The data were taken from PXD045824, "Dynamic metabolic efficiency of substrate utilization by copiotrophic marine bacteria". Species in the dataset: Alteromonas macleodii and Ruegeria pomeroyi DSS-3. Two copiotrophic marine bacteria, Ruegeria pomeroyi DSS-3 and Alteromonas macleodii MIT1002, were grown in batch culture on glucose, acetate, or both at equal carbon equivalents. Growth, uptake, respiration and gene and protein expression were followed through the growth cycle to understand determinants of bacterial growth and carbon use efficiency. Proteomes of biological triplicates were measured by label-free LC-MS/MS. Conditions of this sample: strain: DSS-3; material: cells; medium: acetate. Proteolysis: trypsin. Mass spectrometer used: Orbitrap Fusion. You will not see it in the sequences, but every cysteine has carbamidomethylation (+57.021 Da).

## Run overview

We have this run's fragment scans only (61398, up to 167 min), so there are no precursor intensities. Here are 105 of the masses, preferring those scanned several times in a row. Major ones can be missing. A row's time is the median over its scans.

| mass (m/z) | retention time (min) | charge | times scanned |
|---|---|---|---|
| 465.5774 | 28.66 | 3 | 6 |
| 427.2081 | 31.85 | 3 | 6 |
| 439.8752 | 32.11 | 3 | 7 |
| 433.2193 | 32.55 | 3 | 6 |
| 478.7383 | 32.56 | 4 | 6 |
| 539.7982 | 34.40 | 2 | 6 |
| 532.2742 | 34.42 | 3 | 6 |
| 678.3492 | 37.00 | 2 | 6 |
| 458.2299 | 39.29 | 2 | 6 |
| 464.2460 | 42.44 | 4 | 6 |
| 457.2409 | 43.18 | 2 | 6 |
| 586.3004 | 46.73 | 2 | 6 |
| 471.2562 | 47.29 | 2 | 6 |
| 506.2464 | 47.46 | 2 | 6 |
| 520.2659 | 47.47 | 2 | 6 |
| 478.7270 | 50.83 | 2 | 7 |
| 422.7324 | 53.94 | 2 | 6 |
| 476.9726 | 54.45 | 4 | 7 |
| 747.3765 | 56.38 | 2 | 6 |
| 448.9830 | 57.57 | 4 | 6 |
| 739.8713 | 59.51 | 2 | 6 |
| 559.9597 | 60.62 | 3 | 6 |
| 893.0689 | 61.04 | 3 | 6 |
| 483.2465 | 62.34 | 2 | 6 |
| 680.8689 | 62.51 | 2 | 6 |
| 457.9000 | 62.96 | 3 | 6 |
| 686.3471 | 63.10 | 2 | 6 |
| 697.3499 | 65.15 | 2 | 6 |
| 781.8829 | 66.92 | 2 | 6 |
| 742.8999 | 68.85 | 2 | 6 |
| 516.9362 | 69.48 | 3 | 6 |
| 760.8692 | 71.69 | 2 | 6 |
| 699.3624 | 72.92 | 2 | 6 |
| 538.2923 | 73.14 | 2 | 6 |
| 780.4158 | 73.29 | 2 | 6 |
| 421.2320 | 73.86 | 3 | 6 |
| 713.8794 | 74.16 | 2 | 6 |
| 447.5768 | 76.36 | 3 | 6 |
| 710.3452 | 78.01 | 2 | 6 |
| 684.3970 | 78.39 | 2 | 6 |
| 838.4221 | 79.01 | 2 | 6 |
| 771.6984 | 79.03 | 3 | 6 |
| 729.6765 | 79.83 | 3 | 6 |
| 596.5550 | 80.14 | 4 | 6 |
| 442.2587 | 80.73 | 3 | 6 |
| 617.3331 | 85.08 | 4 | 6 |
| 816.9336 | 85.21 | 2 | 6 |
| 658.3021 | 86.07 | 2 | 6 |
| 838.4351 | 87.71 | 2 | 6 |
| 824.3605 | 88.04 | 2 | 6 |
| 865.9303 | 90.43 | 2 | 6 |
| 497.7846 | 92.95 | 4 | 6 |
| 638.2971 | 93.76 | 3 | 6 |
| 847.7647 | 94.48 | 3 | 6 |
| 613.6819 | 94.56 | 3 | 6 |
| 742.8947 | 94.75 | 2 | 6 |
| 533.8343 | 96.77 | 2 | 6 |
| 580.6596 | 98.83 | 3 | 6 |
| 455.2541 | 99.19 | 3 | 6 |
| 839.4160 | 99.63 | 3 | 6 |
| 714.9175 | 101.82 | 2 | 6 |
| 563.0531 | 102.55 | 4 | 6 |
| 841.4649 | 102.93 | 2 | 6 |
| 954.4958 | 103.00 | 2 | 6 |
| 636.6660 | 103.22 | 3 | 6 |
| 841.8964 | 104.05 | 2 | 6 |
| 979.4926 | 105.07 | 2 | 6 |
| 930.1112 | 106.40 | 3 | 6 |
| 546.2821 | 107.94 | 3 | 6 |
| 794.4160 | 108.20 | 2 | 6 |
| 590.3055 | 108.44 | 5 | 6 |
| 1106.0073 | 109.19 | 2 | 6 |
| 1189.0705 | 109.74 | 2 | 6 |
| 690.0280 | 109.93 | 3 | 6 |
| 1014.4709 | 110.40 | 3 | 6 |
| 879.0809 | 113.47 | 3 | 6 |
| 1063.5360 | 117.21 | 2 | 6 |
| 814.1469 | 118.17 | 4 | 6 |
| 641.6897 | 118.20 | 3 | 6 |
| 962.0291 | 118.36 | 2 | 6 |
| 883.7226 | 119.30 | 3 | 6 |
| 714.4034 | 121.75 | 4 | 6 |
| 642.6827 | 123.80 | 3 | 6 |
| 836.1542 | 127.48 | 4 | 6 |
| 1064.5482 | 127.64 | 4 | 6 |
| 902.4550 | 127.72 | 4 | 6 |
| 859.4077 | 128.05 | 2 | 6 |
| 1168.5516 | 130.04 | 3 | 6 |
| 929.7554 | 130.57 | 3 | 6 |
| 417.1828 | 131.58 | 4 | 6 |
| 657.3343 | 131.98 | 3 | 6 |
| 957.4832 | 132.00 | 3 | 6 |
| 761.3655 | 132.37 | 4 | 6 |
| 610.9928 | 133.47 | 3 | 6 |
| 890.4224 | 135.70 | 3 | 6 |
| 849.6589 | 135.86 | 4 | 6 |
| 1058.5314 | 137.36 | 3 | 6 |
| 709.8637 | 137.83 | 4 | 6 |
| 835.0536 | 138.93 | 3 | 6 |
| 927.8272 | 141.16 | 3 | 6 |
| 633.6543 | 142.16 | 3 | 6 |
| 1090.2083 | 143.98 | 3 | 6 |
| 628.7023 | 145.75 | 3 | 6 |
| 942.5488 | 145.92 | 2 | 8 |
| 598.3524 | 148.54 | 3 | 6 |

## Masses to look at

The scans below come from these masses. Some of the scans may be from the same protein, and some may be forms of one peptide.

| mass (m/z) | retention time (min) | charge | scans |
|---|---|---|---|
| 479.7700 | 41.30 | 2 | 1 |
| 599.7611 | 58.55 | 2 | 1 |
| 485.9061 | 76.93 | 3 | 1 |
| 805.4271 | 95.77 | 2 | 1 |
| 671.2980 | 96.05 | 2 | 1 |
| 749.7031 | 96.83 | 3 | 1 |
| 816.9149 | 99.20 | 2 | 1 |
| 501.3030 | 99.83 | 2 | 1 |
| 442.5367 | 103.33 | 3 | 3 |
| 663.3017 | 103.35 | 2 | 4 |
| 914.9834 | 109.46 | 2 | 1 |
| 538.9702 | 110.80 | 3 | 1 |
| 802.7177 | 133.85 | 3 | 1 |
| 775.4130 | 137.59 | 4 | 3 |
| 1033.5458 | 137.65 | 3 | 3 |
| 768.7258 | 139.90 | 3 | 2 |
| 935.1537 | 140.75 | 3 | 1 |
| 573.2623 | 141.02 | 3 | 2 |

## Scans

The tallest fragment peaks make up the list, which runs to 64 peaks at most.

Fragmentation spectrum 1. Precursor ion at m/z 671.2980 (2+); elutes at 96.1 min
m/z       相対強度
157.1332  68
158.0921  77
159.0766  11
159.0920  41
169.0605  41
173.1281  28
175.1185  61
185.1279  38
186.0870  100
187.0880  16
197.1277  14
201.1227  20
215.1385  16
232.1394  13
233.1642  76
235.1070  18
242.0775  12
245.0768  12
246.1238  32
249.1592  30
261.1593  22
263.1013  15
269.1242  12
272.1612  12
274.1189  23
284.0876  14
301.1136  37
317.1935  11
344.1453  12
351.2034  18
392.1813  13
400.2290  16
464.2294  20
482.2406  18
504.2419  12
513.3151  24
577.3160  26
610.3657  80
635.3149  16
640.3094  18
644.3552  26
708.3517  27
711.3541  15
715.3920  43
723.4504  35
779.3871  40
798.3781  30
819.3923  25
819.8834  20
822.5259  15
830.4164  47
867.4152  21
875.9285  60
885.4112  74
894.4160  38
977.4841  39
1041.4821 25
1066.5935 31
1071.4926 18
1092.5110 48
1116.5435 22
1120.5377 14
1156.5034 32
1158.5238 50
First choice: NADFDAMLM(+15.99)AAR, probability 98%
Source protein: Peptide/nickel/opine uptake family ABC transporter, periplasmic substrate-binding protein (SPO2995, Q5LP55)
Assigned peaks:
- 175.12: y1
- 317.19: y3
- 464.23: y4
- 577.32: y5
- 708.35: y6
- 779.39: y7
- 894.42: y8
- 1041.48: y9
- 1156.50: y10
- 186.09: b2
- 301.11: b3
- 400.23: y4-CH4SO
- 644.36: y6-CH4SO
- 715.39: y7-CH4SO
- 830.42: y8-CH4SO
- 977.48: y9-CH4SO
- 1092.51: y10-CH4SO
- 169.06: b2-NH3
- 284.09: b3-NH3
- 158.09: a2
- 187.09: b2 isotope
Likely interfering peptide: YLDEVLPGAPLR, charge 2, m/z 671.87; its peaks: b3 392.18, y5 513.32, y6 610.37, y7 723.45, y10 1066.59

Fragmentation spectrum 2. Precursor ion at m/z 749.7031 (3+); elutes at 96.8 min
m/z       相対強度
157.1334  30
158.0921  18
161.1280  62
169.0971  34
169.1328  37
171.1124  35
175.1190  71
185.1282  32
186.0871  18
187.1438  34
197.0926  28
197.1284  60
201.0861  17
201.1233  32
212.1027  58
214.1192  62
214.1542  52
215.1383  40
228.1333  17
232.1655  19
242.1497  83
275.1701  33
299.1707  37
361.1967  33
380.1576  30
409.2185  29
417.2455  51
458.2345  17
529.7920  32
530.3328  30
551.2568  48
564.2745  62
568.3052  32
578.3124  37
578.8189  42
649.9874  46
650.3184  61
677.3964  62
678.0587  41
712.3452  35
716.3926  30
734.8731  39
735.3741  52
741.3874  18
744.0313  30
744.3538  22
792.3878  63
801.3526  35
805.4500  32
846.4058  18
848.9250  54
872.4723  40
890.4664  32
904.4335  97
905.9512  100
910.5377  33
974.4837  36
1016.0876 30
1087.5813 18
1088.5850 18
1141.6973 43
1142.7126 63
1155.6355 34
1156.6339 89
First choice: HNGKFSDELVGAMAEMILER, probability 35%
Source protein: DNA 3'-5' helicase (AVL55_18925, A0A126Q6G1, Alteromonas macleodii), if the peptide is right
Assigned peaks:
- 175.12: y1
- 417.25: y3
- 530.33: y4
- 905.95: y16(2+)
- 564.27: b10(2+)
- 158.09: y1-NH3
- 974.48: y8-H2O
- 744.03: precursor-NH3(3+)

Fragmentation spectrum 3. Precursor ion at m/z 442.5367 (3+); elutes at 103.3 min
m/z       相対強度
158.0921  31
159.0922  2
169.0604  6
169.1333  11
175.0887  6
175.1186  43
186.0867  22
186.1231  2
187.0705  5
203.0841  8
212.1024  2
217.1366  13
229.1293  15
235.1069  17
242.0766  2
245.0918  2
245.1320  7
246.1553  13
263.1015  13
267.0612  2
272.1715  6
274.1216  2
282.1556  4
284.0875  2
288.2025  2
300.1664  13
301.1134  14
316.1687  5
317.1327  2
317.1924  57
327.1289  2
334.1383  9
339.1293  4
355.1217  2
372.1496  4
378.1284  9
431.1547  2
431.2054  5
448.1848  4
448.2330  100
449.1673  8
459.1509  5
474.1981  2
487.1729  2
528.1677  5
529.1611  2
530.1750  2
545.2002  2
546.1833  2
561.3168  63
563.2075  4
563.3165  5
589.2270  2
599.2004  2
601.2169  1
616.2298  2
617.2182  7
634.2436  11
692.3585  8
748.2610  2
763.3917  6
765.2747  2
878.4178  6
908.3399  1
Against scan 1, the neutral mass is about 15.99 Da lighter. Shared peaks include scan 1's b2, b3, y1 and y3. Shifted by that mass: that scan's y4 to 448.23, y5 to 561.32, y6 to 692.36, y7 to 763.39, y8 to 878.42.
First choice: NADFDAMLMAAR, probability 99%
Source protein: Peptide/nickel/opine uptake family ABC transporter, periplasmic substrate-binding protein (SPO2995, Q5LP55)
Assigned peaks:
- 175.12: y1
- 246.16: y2
- 317.19: y3
- 448.23: y4
- 561.32: y5
- 692.36: y6
- 763.39: y7
- 878.42: y8
- 186.09: b2
- 301.11: b3
- 448.18: b4
- 563.21: b5
- 634.24: b6
- 229.13: y2-NH3
- 300.17: y3-NH3
- 431.21: y4-NH3
- 169.06: b2-NH3
- 284.09: b3-NH3
- 431.15: b4-NH3
- 545.20: b5-H2O
- 546.18: b5-NH3
- 616.23: b6-H2O
- 617.22: b6-NH3
- 748.26: b7-NH3
- 158.09: a2
- 175.09: internal AM-CO
- 187.07: internal AD
- 203.08: internal AM
- 217.14: internal ML-CO
- 235.11: internal DF-CO
- 245.13: internal ML
- 263.10: internal DF
- 274.12: internal MAA
- 316.17: internal AML
- 334.14: internal ADF
- 378.13: internal DFD
- 449.17: internal ADFD

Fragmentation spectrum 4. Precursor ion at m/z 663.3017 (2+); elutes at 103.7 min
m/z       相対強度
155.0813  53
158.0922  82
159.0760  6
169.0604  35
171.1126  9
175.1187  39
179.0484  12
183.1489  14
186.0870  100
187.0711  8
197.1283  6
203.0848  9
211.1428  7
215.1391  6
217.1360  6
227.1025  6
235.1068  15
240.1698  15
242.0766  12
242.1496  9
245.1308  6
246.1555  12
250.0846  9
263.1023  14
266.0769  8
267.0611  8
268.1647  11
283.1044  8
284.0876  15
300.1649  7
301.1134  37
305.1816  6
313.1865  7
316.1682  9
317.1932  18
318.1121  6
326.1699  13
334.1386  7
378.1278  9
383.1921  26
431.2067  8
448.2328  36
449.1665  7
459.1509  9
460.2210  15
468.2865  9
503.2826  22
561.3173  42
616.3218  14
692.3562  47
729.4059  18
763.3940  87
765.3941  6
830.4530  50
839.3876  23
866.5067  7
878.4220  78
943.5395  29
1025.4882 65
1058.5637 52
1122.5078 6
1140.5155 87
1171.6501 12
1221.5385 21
Same neutral mass as scan 3, at another charge and at about the same time. Shared peaks include scan 3's y1, y2, y3, y4, y5, y6, y7 and y8.
First choice: NADFDAMLMAAR, probability 99%
Source protein: Peptide/nickel/opine uptake family ABC transporter, periplasmic substrate-binding protein (SPO2995, Q5LP55)
Assigned peaks:
- 175.12: y1
- 246.16: y2
- 317.19: y3
- 448.23: y4
- 561.32: y5
- 692.36: y6
- 763.39: y7
- 878.42: y8
- 1025.49: y9
- 1140.52: y10
- 186.09: b2
- 301.11: b3
- 300.16: y3-NH3
- 431.21: y4-NH3
- 1122.51: y10-H2O
- 169.06: b2-NH3
- 283.10: b3-H2O
- 284.09: b3-NH3
- 158.09: a2
- 159.08: internal AD-CO
- 187.07: internal AD
- 203.08: internal AM
- 217.14: internal ML-CO
- 235.11: internal DF-CO
- 245.13: internal ML
- 263.10: internal DF
- 316.17: internal AML
- 318.11: internal DAM
- 334.14: internal ADF
- 378.13: internal DFD
- 449.17: internal ADFD

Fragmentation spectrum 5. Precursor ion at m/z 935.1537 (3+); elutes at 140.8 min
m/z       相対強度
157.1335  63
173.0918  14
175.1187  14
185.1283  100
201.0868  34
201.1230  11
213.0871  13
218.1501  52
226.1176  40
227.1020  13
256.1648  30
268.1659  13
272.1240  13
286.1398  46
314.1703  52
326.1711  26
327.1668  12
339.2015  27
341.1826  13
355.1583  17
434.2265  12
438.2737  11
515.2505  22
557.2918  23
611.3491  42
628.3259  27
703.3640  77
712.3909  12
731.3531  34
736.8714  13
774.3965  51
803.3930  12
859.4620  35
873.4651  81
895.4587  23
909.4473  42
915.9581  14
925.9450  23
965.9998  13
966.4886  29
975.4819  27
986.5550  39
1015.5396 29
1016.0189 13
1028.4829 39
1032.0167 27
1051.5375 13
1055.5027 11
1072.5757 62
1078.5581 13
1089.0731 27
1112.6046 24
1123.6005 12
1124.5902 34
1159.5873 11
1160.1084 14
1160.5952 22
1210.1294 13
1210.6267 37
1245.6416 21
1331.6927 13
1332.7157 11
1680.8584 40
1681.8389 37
First choice: IAADGGAALIVDYGDWRSLGDTVQALR, probability 90%
Source protein: ATP synthase beta subunit/transription termination factor rho (SPO0907, Q5LUZ5)
Assigned peaks:
- 175.12: y1
- 859.46: y8
- 1089.07: y19(2+)
- 1124.59: y20(2+)
- 1160.11: y21(2+)
- 185.13: b2
- 256.16: b3
- 157.13: a2

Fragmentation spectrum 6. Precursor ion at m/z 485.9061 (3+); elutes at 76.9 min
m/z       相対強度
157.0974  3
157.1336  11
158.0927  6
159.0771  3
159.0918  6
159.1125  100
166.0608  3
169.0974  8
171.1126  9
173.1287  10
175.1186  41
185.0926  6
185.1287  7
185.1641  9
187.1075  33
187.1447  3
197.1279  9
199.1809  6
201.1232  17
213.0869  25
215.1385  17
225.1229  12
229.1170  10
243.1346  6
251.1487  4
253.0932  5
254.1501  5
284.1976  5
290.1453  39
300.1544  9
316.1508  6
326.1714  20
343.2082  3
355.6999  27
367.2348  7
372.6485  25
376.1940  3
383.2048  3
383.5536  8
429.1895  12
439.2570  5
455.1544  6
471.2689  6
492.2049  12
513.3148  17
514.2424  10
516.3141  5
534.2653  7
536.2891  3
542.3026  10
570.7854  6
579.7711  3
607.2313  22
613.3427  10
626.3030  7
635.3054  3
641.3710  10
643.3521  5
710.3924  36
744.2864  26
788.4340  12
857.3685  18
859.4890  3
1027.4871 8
First choice: SVELGILHDSDDR, probability 99%
Source protein: N-formylglutamate amidohydrolase family protein (SPO2603, Q5LQ92)
Assigned peaks:
- 175.12: y1
- 290.15: y2
- 492.20: y4
- 607.23: y5
- 744.29: y6
- 372.65: y6(2+)
- 857.37: y7
- 429.19: y7(2+)
- 1027.49: y9
- 514.24: y9(2+)
- 570.79: y10(2+)
- 635.31: y11(2+)
- 187.11: b2
- 316.15: b3
- 158.09: y1-NH3
- 626.30: y11-H2O(2+)
- 169.10: b2-H2O
- 159.11: a2
- 171.11: internal LG
- 201.12: internal VE-CO
- 215.14: internal EL-CO
- 225.12: internal EL-H2O
- 229.12: internal VE
- 243.13: internal EL
- 251.15: internal LH
- 253.09: internal HD
- 284.20: internal LGI
- 300.15: internal ELG
- 455.15: internal HDSD

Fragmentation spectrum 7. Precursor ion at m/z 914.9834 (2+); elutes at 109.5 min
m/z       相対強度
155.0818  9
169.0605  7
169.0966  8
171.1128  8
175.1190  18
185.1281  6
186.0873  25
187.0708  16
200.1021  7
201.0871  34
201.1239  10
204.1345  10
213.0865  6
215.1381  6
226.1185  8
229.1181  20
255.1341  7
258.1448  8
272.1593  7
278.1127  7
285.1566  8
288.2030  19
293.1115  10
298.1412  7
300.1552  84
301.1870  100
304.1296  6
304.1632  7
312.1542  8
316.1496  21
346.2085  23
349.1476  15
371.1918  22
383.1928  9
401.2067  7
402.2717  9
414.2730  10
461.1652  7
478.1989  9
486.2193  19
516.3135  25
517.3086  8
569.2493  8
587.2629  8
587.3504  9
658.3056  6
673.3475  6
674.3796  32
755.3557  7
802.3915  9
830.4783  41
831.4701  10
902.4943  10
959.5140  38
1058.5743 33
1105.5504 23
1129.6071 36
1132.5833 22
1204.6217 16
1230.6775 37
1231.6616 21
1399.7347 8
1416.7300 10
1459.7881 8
First choice: ADLADLTAVEGVSAGLAQK, probability 99%
Source protein: UvrABC system protein C (uvrC, Q5LMC7)
Assigned peaks:
- 346.21: y3
- 516.31: y5
- 587.35: y6
- 674.38: y7
- 830.48: y9
- 959.51: y10
- 1058.57: y11
- 1230.68: y13
- 187.07: b2
- 300.16: b3
- 371.19: b4
- 486.22: b5
- 258.14: y2-NH3
- 169.06: b2-H2O
- 272.16: a3
- 171.11: internal AV
- 185.13: internal LA
- 200.10: internal AQ
- 201.12: internal DL-CO
- 215.14: internal LT
- 229.12: internal DL

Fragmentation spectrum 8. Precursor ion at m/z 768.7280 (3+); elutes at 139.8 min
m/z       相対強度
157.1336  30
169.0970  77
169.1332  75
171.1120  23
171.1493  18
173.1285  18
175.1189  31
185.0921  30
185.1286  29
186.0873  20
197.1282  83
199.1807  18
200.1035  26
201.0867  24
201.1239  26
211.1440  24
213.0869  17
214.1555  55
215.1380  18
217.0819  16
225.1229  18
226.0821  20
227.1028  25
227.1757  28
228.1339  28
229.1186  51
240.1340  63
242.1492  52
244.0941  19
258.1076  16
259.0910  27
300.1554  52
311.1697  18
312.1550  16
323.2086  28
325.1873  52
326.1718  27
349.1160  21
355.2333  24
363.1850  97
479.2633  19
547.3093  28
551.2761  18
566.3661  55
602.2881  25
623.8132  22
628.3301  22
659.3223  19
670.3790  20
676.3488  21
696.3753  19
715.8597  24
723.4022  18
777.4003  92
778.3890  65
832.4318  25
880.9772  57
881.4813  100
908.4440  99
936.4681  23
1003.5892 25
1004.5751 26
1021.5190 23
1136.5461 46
First choice: QLILSDAIENADLMTEALSEK, probability 99%
Source protein: UvrABC system protein C (uvrC, Q5LMC7)
Assigned peaks:
- 363.19: y3
- 547.31: y5
- 676.35: y6
- 777.40: y7
- 908.44: y8
- 1021.52: y9
- 1136.55: y10
- 242.15: b2
- 355.23: b3
- 670.38: b6
- 659.32: y6-NH3
- 225.12: b2-NH3
- 723.40: b7-H2O
- 214.16: a2
- 300.16: internal DAI

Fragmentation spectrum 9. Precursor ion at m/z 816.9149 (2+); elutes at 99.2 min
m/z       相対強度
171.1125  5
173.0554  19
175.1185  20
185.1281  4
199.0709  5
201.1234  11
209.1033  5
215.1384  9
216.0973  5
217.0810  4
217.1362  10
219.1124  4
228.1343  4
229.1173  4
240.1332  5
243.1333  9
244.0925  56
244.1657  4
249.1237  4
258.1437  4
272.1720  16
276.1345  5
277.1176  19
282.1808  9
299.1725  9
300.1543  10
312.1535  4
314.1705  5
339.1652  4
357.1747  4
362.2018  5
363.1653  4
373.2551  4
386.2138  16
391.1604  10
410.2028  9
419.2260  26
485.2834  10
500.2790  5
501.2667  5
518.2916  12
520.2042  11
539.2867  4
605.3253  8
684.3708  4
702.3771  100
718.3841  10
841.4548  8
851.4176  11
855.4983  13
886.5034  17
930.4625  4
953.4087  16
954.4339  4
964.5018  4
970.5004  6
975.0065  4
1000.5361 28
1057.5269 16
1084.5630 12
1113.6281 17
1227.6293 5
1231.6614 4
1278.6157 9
First choice: DGAFELNALPSVGSQK, probability 99%
Source protein: Branched-chain amino acid ABC transporter, ATP-binding protein (SPO1018, Q5LUN5)
Assigned peaks:
- 362.20: y3
- 419.23: y4
- 518.29: y5
- 605.33: y6
- 702.38: y7
- 886.50: y9
- 1000.54: y10
- 1113.63: y11
- 173.06: b2
- 244.09: b3
- 391.16: b4
- 520.20: b5
- 258.14: y2-NH3
- 500.28: y5-H2O
- 501.27: y5-NH3
- 684.37: y7-H2O
- 216.10: a3
- 363.17: a4
- 185.13: internal AL
- 215.14: internal EL-CO
- 219.11: internal AF
- 228.13: internal LN
- 243.13: internal EL
- 249.12: internal FE-CO
- 276.13: internal GAF
- 277.12: internal FE
- 282.18: internal ALP
- 299.17: internal LNA
- 339.17: internal ELN-H2O
- 357.17: internal ELN

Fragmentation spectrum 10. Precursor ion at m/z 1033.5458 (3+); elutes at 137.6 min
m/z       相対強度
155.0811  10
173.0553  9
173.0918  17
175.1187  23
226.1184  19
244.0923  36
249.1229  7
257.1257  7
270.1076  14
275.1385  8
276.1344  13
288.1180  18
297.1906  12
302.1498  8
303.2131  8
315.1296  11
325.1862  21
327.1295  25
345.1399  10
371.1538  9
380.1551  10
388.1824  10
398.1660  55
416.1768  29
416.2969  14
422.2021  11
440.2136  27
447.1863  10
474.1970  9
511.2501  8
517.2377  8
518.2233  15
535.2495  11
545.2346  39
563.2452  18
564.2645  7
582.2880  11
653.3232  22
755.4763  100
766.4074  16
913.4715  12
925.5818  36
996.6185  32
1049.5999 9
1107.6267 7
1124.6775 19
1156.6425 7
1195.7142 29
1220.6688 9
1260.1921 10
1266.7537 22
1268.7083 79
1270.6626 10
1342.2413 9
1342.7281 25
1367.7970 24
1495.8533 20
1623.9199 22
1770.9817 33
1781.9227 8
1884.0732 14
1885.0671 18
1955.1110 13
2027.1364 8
First choice: TADGAFPGAVDAAALFQQTAAQAGIPLEIKR, probability 99%
Source protein: Peptide/nickel/opine uptake family ABC transporter, periplasmic substrate-binding protein (SPO2995, Q5LP55)
Assigned peaks:
- 175.12: y1
- 303.21: y2
- 416.30: y3
- 755.48: y6
- 925.58: y8
- 996.62: y9
- 1124.68: y10
- 1195.71: y11
- 1266.75: y12
- 1367.80: y13
- 1495.85: y14
- 1623.92: y15
- 1770.98: y16
- 1884.07: y17
- 1955.11: y18
- 1342.24: y26(2+)
- 173.09: b2
- 288.12: b3
- 345.14: b4
- 416.18: b5
- 563.25: b6
- 1260.19: y25-NH3(2+)
- 155.08: b2-H2O
- 270.11: b3-H2O
- 327.13: b4-H2O
- 398.17: b5-H2O
- 545.23: b6-H2O
- 388.18: a5
- 535.25: a6
- 173.06: internal DG
- 226.12: internal PGA
- 244.09: internal ADG
- 257.13: internal QQ
- 276.13: internal FQ
- 302.15: internal FPG
- 315.13: internal ADGA
- 325.19: internal PGAV
- 440.21: internal PGAVD
- 511.25: internal PGAVDA
- 1885.07: y17 isotope

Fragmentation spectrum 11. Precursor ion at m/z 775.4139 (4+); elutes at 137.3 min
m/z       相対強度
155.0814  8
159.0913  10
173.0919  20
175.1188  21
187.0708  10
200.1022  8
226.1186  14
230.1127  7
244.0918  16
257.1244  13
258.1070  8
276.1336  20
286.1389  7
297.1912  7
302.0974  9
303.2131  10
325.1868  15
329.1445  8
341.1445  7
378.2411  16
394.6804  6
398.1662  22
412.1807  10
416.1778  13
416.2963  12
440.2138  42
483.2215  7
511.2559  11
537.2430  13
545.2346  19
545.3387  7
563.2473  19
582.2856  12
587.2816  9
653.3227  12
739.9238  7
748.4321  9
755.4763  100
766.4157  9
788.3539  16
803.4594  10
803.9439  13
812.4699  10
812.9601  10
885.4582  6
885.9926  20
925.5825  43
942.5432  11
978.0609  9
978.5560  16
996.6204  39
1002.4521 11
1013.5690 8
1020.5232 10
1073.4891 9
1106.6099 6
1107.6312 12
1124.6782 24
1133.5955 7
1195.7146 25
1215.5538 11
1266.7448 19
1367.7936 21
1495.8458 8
The same neutral mass as scan 10, at another charge and at about the same time. Shared peaks include that scan's y6, y8, y9, y10, y11, y12, y13 and y14.
First choice: TADGAFPGAVDAAALFQQTAAQAGIPLEIKR, probability 99%
Source protein: Peptide/nickel/opine uptake family ABC transporter, periplasmic substrate-binding protein (SPO2995, Q5LP55)
Assigned peaks:
- 175.12: y1
- 303.21: y2
- 416.30: y3
- 545.34: y4
- 755.48: y6
- 378.24: y6(2+)
- 925.58: y8
- 996.62: y9
- 1124.68: y10
- 1195.71: y11
- 1266.74: y12
- 1367.79: y13
- 1495.85: y14
- 748.43: y14(2+)
- 812.47: y15(2+)
- 885.99: y16(2+)
- 942.54: y17(2+)
- 978.06: y18(2+)
- 1013.57: y19(2+)
- 1106.61: y21(2+)
- 173.09: b2
- 416.18: b5
- 563.25: b6
- 788.35: b9
- 1002.45: b11
- 1073.49: b12
- 1215.55: b14
- 739.92: y14-NH3(2+)
- 803.46: y15-H2O(2+)
- 803.94: y15-NH3(2+)
- 155.08: b2-H2O
- 398.17: b5-H2O
- 545.23: b6-H2O
- 187.07: internal AD
- 200.10: internal AQ
- 226.12: internal PGA
- 230.11: internal QT
- 244.09: internal ADG
- 257.12: internal QQ
- 258.11: internal DAA
- 276.13: internal FQ
- 286.14: internal AVD
- 325.19: internal PGAV
- 329.14: internal DAAA
- 440.21: internal PGAVD
- 978.56: y18(2+) isotope

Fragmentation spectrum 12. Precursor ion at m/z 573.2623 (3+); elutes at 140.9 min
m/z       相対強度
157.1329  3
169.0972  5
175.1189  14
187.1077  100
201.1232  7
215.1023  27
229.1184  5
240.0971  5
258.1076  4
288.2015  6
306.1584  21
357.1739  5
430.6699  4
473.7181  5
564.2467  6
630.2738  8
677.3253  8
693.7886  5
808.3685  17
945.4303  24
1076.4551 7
First choice: DVVEQAMHMLEEMR, probability 99%
Source protein: Branched-chain amino acid ABC transporter, ATP-binding protein (SPO1018, Q5LUN5)
Assigned peaks:
- 175.12: y1
- 306.16: y2
- 564.25: y4
- 677.33: y5
- 808.37: y6
- 945.43: y7
- 1076.46: y8
- 215.10: b2
- 693.79: y11-H2O(2+)
- 187.11: a2
- 201.12: internal VE-CO
- 229.12: internal VE
- 240.10: internal EQ-H2O
- 258.11: internal EQ
- 357.17: internal VEQ

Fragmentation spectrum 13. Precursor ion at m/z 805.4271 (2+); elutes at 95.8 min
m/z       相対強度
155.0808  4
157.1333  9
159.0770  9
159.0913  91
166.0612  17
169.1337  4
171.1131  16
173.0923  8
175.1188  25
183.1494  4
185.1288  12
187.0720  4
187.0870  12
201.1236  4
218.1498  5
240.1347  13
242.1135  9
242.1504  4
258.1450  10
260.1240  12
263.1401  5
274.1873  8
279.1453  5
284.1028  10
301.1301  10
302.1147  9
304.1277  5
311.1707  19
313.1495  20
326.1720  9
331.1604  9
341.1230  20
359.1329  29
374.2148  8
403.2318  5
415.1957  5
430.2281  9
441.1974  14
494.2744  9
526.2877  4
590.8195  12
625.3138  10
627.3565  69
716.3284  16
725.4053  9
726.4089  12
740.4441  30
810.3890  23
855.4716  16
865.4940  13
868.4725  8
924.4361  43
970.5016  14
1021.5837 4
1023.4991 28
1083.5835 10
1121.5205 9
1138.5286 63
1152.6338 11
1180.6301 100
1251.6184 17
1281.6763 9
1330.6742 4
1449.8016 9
First choice: AVSATPLDDIPGVGAAR, probability 99%
Source protein: UvrABC system protein C (uvrC, Q5LMC7)
Assigned peaks:
- 175.12: y1
- 374.21: y4
- 627.36: y7
- 740.44: y8
- 855.47: y9
- 970.50: y10
- 1083.58: y11
- 1180.63: y12
- 590.82: y12(2+)
- 1281.68: y13
- 171.11: b2
- 258.15: b3
- 430.23: b5
- 240.13: b3-H2O
- 311.17: b4-H2O
- 242.11: internal SAT-H2O
- 260.12: internal SAT
- 326.17: internal PLD
- 441.20: internal PLDD
Likely interfering peptide: GDWIDVNGQMGYVR, charge 2, m/z 805.37; its peaks: y2 274.19, b3 359.13, y4 494.27, y5 625.31, y7 810.39, y8 924.44, y9 1023.50, y10 1138.53, y11 1251.62

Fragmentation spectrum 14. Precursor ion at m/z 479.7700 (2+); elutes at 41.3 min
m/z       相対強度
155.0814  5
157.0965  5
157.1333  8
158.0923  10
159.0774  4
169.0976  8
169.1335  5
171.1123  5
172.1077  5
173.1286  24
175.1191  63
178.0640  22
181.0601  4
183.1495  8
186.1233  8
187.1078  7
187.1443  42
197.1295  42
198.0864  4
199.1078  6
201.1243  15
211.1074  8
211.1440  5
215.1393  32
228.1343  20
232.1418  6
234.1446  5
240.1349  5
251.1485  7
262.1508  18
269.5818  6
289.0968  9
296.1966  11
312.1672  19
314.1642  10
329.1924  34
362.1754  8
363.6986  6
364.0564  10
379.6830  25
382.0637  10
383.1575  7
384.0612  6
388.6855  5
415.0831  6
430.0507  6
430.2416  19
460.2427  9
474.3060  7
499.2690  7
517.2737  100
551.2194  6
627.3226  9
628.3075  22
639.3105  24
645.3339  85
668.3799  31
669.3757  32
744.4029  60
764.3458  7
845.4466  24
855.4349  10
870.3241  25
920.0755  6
First choice: LTVQSTPGR, probability 99%
Source protein: Peptide/nickel/opine uptake family ABC transporter, periplasmic substrate-binding protein (SPO2995, Q5LP55)
Assigned peaks:
- 175.12: y1
- 232.14: y2
- 329.19: y3
- 430.24: y4
- 517.27: y5
- 645.33: y6
- 744.40: y7
- 845.45: y8
- 215.14: b2
- 158.09: y1-NH3
- 312.17: y3-NH3
- 499.27: y5-H2O
- 627.32: y6-H2O
- 628.31: y6-NH3
- 314.16: y6-H2O(2+)
- 363.70: y7-H2O(2+)
- 197.13: b2-H2O
- 296.20: b3-H2O
- 187.14: a2
- 155.08: internal PG
- 171.11: internal TP-CO
- 173.13: internal TV-CO
- 199.11: internal TP
- 201.12: internal TV
- 228.13: internal VQ

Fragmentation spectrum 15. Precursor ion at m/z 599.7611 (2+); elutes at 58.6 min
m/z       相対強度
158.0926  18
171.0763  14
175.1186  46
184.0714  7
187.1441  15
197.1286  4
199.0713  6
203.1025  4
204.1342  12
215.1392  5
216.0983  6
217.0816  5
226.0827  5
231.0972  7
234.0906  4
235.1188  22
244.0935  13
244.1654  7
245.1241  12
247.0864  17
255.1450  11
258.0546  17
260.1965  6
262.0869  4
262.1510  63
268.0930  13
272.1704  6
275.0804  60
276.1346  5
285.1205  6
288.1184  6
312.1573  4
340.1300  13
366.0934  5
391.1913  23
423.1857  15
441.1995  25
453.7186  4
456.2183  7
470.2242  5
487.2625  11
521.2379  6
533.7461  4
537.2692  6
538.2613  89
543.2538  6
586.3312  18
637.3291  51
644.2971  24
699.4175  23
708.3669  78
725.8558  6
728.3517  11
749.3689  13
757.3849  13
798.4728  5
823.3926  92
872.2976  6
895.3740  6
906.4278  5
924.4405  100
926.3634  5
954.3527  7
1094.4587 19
First choice: NCTDAVFESR, probability 99%
Source protein: UvrABC system protein C (uvrC, Q5LMC7)
Assigned peaks:
- 175.12: y1
- 262.15: y2
- 391.19: y3
- 538.26: y4
- 637.33: y5
- 708.37: y6
- 823.39: y7
- 924.44: y8
- 275.08: b2
- 158.09: y1-NH3
- 245.12: y2-NH3
- 521.24: y4-NH3
- 906.43: y8-H2O
- 453.72: y8-H2O(2+)
- 258.05: b2-NH3
- 247.09: a2
- 199.07: internal TD-H2O
- 217.08: internal TD
- 234.09: internal CT-CO
- 262.09: internal CT
- 288.12: internal TDA

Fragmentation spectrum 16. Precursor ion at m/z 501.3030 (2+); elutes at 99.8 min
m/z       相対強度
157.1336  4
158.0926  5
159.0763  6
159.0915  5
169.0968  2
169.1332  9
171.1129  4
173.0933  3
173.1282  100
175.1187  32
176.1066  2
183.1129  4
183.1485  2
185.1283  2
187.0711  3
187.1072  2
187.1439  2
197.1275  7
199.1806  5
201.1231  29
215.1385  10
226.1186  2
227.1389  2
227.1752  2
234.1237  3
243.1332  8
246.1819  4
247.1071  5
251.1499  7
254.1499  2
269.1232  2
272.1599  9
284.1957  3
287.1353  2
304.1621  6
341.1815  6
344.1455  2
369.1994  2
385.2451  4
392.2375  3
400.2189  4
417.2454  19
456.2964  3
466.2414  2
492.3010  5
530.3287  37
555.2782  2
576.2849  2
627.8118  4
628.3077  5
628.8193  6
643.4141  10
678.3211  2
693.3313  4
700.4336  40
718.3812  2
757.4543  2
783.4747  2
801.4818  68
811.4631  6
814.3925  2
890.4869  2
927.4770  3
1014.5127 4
First choice: SLTGLLLER, probability 99%
Source protein: ATP synthase beta subunit/transription termination factor rho (SPO0907, Q5LUZ5)
Assigned peaks:
- 175.12: y1
- 304.16: y2
- 417.25: y3
- 530.33: y4
- 643.41: y5
- 700.43: y6
- 801.48: y7
- 201.12: b2
- 158.09: y1-NH3
- 287.14: y2-NH3
- 400.22: y3-NH3
- 783.47: y7-H2O
- 392.24: y7-H2O(2+)
- 183.11: b2-H2O
- 341.18: b4-H2O
- 173.13: a2
- 492.30: precursor-H2O(2+)
- 159.08: internal TG
- 171.11: internal GL
- 187.14: internal LT-CO
- 197.13: internal LT-H2O
- 199.18: internal LL-CO
- 215.14: internal LT
- 227.18: internal LL
- 243.13: internal LE
- 254.15: internal LTG-H2O
- 272.16: internal LTG
- 284.20: internal GLL
- 385.25: internal LTGL

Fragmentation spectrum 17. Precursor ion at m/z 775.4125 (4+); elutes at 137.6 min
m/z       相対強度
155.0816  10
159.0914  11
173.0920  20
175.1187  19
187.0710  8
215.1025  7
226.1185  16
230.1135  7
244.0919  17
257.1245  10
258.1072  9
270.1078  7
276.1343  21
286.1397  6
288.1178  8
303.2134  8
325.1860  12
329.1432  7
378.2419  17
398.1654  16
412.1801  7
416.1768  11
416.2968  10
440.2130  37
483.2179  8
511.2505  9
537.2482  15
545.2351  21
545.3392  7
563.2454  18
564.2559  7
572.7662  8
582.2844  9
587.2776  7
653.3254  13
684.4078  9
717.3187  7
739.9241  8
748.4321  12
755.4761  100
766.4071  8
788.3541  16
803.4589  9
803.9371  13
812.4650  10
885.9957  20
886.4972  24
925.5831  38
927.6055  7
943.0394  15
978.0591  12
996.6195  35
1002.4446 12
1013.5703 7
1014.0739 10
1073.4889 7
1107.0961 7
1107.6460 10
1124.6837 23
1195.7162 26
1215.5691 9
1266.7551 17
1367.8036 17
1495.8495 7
Same neutral mass as scan 10, in a different charge state and at about the same time. The peaks in common include scan 10's y6, y8, y9, y10, y11, y12, y13 and y14.
First choice: TADGAFPGAVDAAALFQQTAAQAGIPLEIKR, probability 99%
Source protein: Peptide/nickel/opine uptake family ABC transporter, periplasmic substrate-binding protein (SPO2995, Q5LP55)
Assigned peaks:
- 175.12: y1
- 303.21: y2
- 416.30: y3
- 545.34: y4
- 755.48: y6
- 378.24: y6(2+)
- 925.58: y8
- 996.62: y9
- 1124.68: y10
- 1195.72: y11
- 1266.76: y12
- 1367.80: y13
- 684.41: y13(2+)
- 1495.85: y14
- 748.43: y14(2+)
- 812.47: y15(2+)
- 886.00: y16(2+)
- 978.06: y18(2+)
- 1013.57: y19(2+)
- 173.09: b2
- 288.12: b3
- 416.18: b5
- 563.25: b6
- 717.32: b8
- 788.35: b9
- 1002.44: b11
- 1073.49: b12
- 1215.57: b14
- 1107.65: y10-NH3
- 739.92: y14-NH3(2+)
- 803.46: y15-H2O(2+)
- 155.08: b2-H2O
- 270.11: b3-H2O
- 398.17: b5-H2O
- 545.24: b6-H2O
- 187.07: internal AD
- 215.10: internal VD
- 226.12: internal PGA
- 230.11: internal QT
- 244.09: internal ADG
- 257.12: internal QQ
- 258.11: internal DAA
- 276.13: internal FQ
- 286.14: internal AVD
- 325.19: internal PGAV
- 329.14: internal DAAA
- 440.21: internal PGAVD
- 511.25: internal PGAVDA
- 886.50: y16(2+) isotope
- 1014.07: y19(2+) isotope

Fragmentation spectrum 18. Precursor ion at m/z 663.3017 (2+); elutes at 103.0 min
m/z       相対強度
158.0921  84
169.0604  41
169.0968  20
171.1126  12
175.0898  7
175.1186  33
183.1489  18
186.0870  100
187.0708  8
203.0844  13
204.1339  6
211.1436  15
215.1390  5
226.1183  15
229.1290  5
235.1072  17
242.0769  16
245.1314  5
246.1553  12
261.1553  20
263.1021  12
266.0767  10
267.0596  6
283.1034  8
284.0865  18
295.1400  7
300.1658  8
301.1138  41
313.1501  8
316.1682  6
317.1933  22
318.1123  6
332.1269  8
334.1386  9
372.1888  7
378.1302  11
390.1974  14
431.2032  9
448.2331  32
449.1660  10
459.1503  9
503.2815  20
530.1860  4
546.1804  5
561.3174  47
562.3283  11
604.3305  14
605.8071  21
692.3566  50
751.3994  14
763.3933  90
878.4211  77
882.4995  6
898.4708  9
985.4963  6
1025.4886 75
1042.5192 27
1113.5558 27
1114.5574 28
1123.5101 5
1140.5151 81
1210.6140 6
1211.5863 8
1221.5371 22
The same precursor as scan 4. Recurring here: scan 4's y3, y4, y5, y6, y7, y8, y9 and y10.
First choice: NADFDAMLMAAR, probability 99%
Source protein: Peptide/nickel/opine uptake family ABC transporter, periplasmic substrate-binding protein (SPO2995, Q5LP55)
Assigned peaks:
- 175.12: y1
- 246.16: y2
- 317.19: y3
- 448.23: y4
- 561.32: y5
- 692.36: y6
- 763.39: y7
- 878.42: y8
- 1025.49: y9
- 1140.52: y10
- 186.09: b2
- 301.11: b3
- 229.13: y2-NH3
- 300.17: y3-NH3
- 431.20: y4-NH3
- 169.06: b2-NH3
- 283.10: b3-H2O
- 284.09: b3-NH3
- 546.18: b5-NH3
- 158.09: a2
- 175.09: internal AM-CO
- 187.07: internal AD
- 203.08: internal AM
- 235.11: internal DF-CO
- 245.13: internal ML
- 263.10: internal DF
- 316.17: internal AML
- 318.11: internal DAM
- 334.14: internal ADF
- 378.13: internal DFD
- 449.17: internal ADFD
Likely interfering peptide: LPAGSFFTLEGGK, charge 2, m/z 662.35; its peaks: y2 204.13, b2 211.14, y3 261.16, y4 390.20, y5 503.28, y6 604.33, y7 751.40, y8 898.47, y9 985.50, y10 1042.52, y11 1113.56, y12 1210.61

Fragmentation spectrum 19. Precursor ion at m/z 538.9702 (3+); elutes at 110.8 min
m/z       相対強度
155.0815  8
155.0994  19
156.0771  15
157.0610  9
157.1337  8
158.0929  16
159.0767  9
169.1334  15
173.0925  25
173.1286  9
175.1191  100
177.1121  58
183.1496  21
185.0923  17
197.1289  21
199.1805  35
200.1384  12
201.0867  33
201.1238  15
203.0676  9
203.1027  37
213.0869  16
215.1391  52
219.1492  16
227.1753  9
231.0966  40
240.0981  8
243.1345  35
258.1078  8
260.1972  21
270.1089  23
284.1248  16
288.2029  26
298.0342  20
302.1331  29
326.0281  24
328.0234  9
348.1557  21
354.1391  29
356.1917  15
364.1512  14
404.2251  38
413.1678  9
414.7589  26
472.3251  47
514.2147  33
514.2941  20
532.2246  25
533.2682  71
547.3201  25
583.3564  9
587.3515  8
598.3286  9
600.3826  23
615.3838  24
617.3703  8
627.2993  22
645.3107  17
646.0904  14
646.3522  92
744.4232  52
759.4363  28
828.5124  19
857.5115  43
First choice: TETEALLLEQNLIK, probability 99%
Source protein: UvrABC system protein C (uvrC, Q5LMC7)
Assigned peaks:
- 260.20: y2
- 615.38: y5
- 744.42: y6
- 857.51: y7
- 231.10: b2
- 532.22: b5
- 645.31: b6
- 213.09: b2-H2O
- 514.21: b5-H2O
- 627.30: b6-H2O
- 203.10: a2
- 284.12: internal TEA-H2O
- 302.13: internal TEA
- 356.19: internal QNL
Likely interfering peptide: SDTAFEAMILETQR, charge 3, m/z 537.93; its peaks: y1 175.12, b2 203.07, y3 404.23, y4 533.27, y5 646.35, y6 759.44

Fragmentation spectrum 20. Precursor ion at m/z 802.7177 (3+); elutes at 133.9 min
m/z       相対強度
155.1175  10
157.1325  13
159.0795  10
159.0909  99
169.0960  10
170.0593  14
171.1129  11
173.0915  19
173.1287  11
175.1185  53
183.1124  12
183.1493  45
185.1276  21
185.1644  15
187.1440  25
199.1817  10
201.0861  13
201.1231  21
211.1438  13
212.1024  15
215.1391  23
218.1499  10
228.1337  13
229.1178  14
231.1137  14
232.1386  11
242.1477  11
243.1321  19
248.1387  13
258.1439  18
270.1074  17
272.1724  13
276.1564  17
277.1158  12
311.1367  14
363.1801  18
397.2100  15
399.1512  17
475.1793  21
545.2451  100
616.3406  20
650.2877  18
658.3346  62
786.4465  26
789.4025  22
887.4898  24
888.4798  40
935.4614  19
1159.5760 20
First choice: unknown

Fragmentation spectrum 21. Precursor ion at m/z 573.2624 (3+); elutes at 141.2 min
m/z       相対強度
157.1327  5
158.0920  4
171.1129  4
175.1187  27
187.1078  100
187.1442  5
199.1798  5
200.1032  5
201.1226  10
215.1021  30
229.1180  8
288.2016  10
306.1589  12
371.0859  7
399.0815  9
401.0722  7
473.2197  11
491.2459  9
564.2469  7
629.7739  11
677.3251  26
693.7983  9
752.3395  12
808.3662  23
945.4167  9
The same precursor as scan 12 and at about the same time. The peaks in common include scan 12's b2, y1, y2, y4, y5 and y6.
First choice: DVVEQAMHMLEEMR, probability 99%
Source protein: Branched-chain amino acid ABC transporter, ATP-binding protein (SPO1018, Q5LUN5)
Assigned peaks:
- 175.12: y1
- 306.16: y2
- 564.25: y4
- 677.33: y5
- 808.37: y6
- 473.22: y7(2+)
- 752.34: y12(2+)
- 215.10: b2
- 158.09: y1-NH3
- 629.77: y10-NH3(2+)
- 693.80: y11-H2O(2+)
- 187.11: a2
- 200.10: internal QA
- 201.12: internal VE-CO
- 229.12: internal VE

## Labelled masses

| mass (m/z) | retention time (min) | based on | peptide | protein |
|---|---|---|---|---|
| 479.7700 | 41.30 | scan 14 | LTVQSTPGR | Peptide/nickel/opine uptake family ABC transporter, periplasmic substrate-binding protein (Q5LP55) |
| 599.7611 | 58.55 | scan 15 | NCTDAVFESR | uvrC |
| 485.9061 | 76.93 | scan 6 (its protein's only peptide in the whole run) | SVELGILHDSDDR | N-formylglutamate amidohydrolase family protein (Q5LQ92) (rests on one peptide) |
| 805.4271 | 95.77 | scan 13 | AVSATPLDDIPGVGAAR | uvrC |
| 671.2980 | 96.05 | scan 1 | NADFDAMLM(+15.99)AAR | Peptide/nickel/opine uptake family ABC transporter, periplasmic substrate-binding protein (Q5LP55) |
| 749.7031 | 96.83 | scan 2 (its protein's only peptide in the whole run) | HNGKFSDELVGAMAEMILER (only a guess) | DNA 3'-5' helicase (A0A126Q6G1), if the peptide is right (rests on one peptide) |
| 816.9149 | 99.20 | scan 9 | DGAFELNALPSVGSQK | Branched-chain amino acid ABC transporter, ATP-binding protein (Q5LUN5) |
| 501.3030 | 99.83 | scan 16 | SLTGLLLER | ATP synthase beta subunit/transription termination factor rho (Q5LUZ5) |
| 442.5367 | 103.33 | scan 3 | NADFDAMLMAAR | Peptide/nickel/opine uptake family ABC transporter, periplasmic substrate-binding protein (Q5LP55) |
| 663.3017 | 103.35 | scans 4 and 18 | NADFDAMLMAAR | Peptide/nickel/opine uptake family ABC transporter, periplasmic substrate-binding protein (Q5LP55) |
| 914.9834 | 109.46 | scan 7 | ADLADLTAVEGVSAGLAQK | uvrC |
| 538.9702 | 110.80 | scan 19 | TETEALLLEQNLIK | uvrC |
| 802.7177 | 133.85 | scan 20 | not assigned | - |
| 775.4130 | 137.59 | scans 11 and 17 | TADGAFPGAVDAAALFQQTAAQAGIPLEIKR | Peptide/nickel/opine uptake family ABC transporter, periplasmic substrate-binding protein (Q5LP55) |
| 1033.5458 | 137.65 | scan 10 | TADGAFPGAVDAAALFQQTAAQAGIPLEIKR | Peptide/nickel/opine uptake family ABC transporter, periplasmic substrate-binding protein (Q5LP55) |
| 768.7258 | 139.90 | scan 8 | QLILSDAIENADLMTEALSEK | uvrC |
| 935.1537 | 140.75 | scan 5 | IAADGGAALIVDYGDWRSLGDTVQALR | ATP synthase beta subunit/transription termination factor rho (Q5LUZ5) |
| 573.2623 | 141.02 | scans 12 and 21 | DVVEQAMHMLEEMR | Branched-chain amino acid ABC transporter, ATP-binding protein (Q5LUN5) |

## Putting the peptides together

- Scans 1, 3, 4, 10, 11, 14, 17 and 18: 3 peptides of Peptide/nickel/opine uptake family ABC transporter, periplasmic substrate-binding protein (SPO2995, Q5LP55). These scans cover residues 309-317, 405-435 and 483-494 of its 558 residues.
- Scans 5 and 16: 2 peptides of ATP synthase beta subunit/transription termination factor rho (SPO0907, Q5LUZ5). These scans cover residues 2-10 and 224-250 of its 355 residues.
- Scans 7, 8, 13, 15 and 19: 5 peptides of UvrABC system protein C (uvrC, Q5LMC7). These scans cover residues 84-97, 165-174, 324-344, 564-580 and 597-615 of its 623 residues.
- Scans 9, 12 and 21: 2 peptides of Branched-chain amino acid ABC transporter, ATP-binding protein (SPO1018, Q5LUN5). These scans cover residues 108-137 of its 251 residues.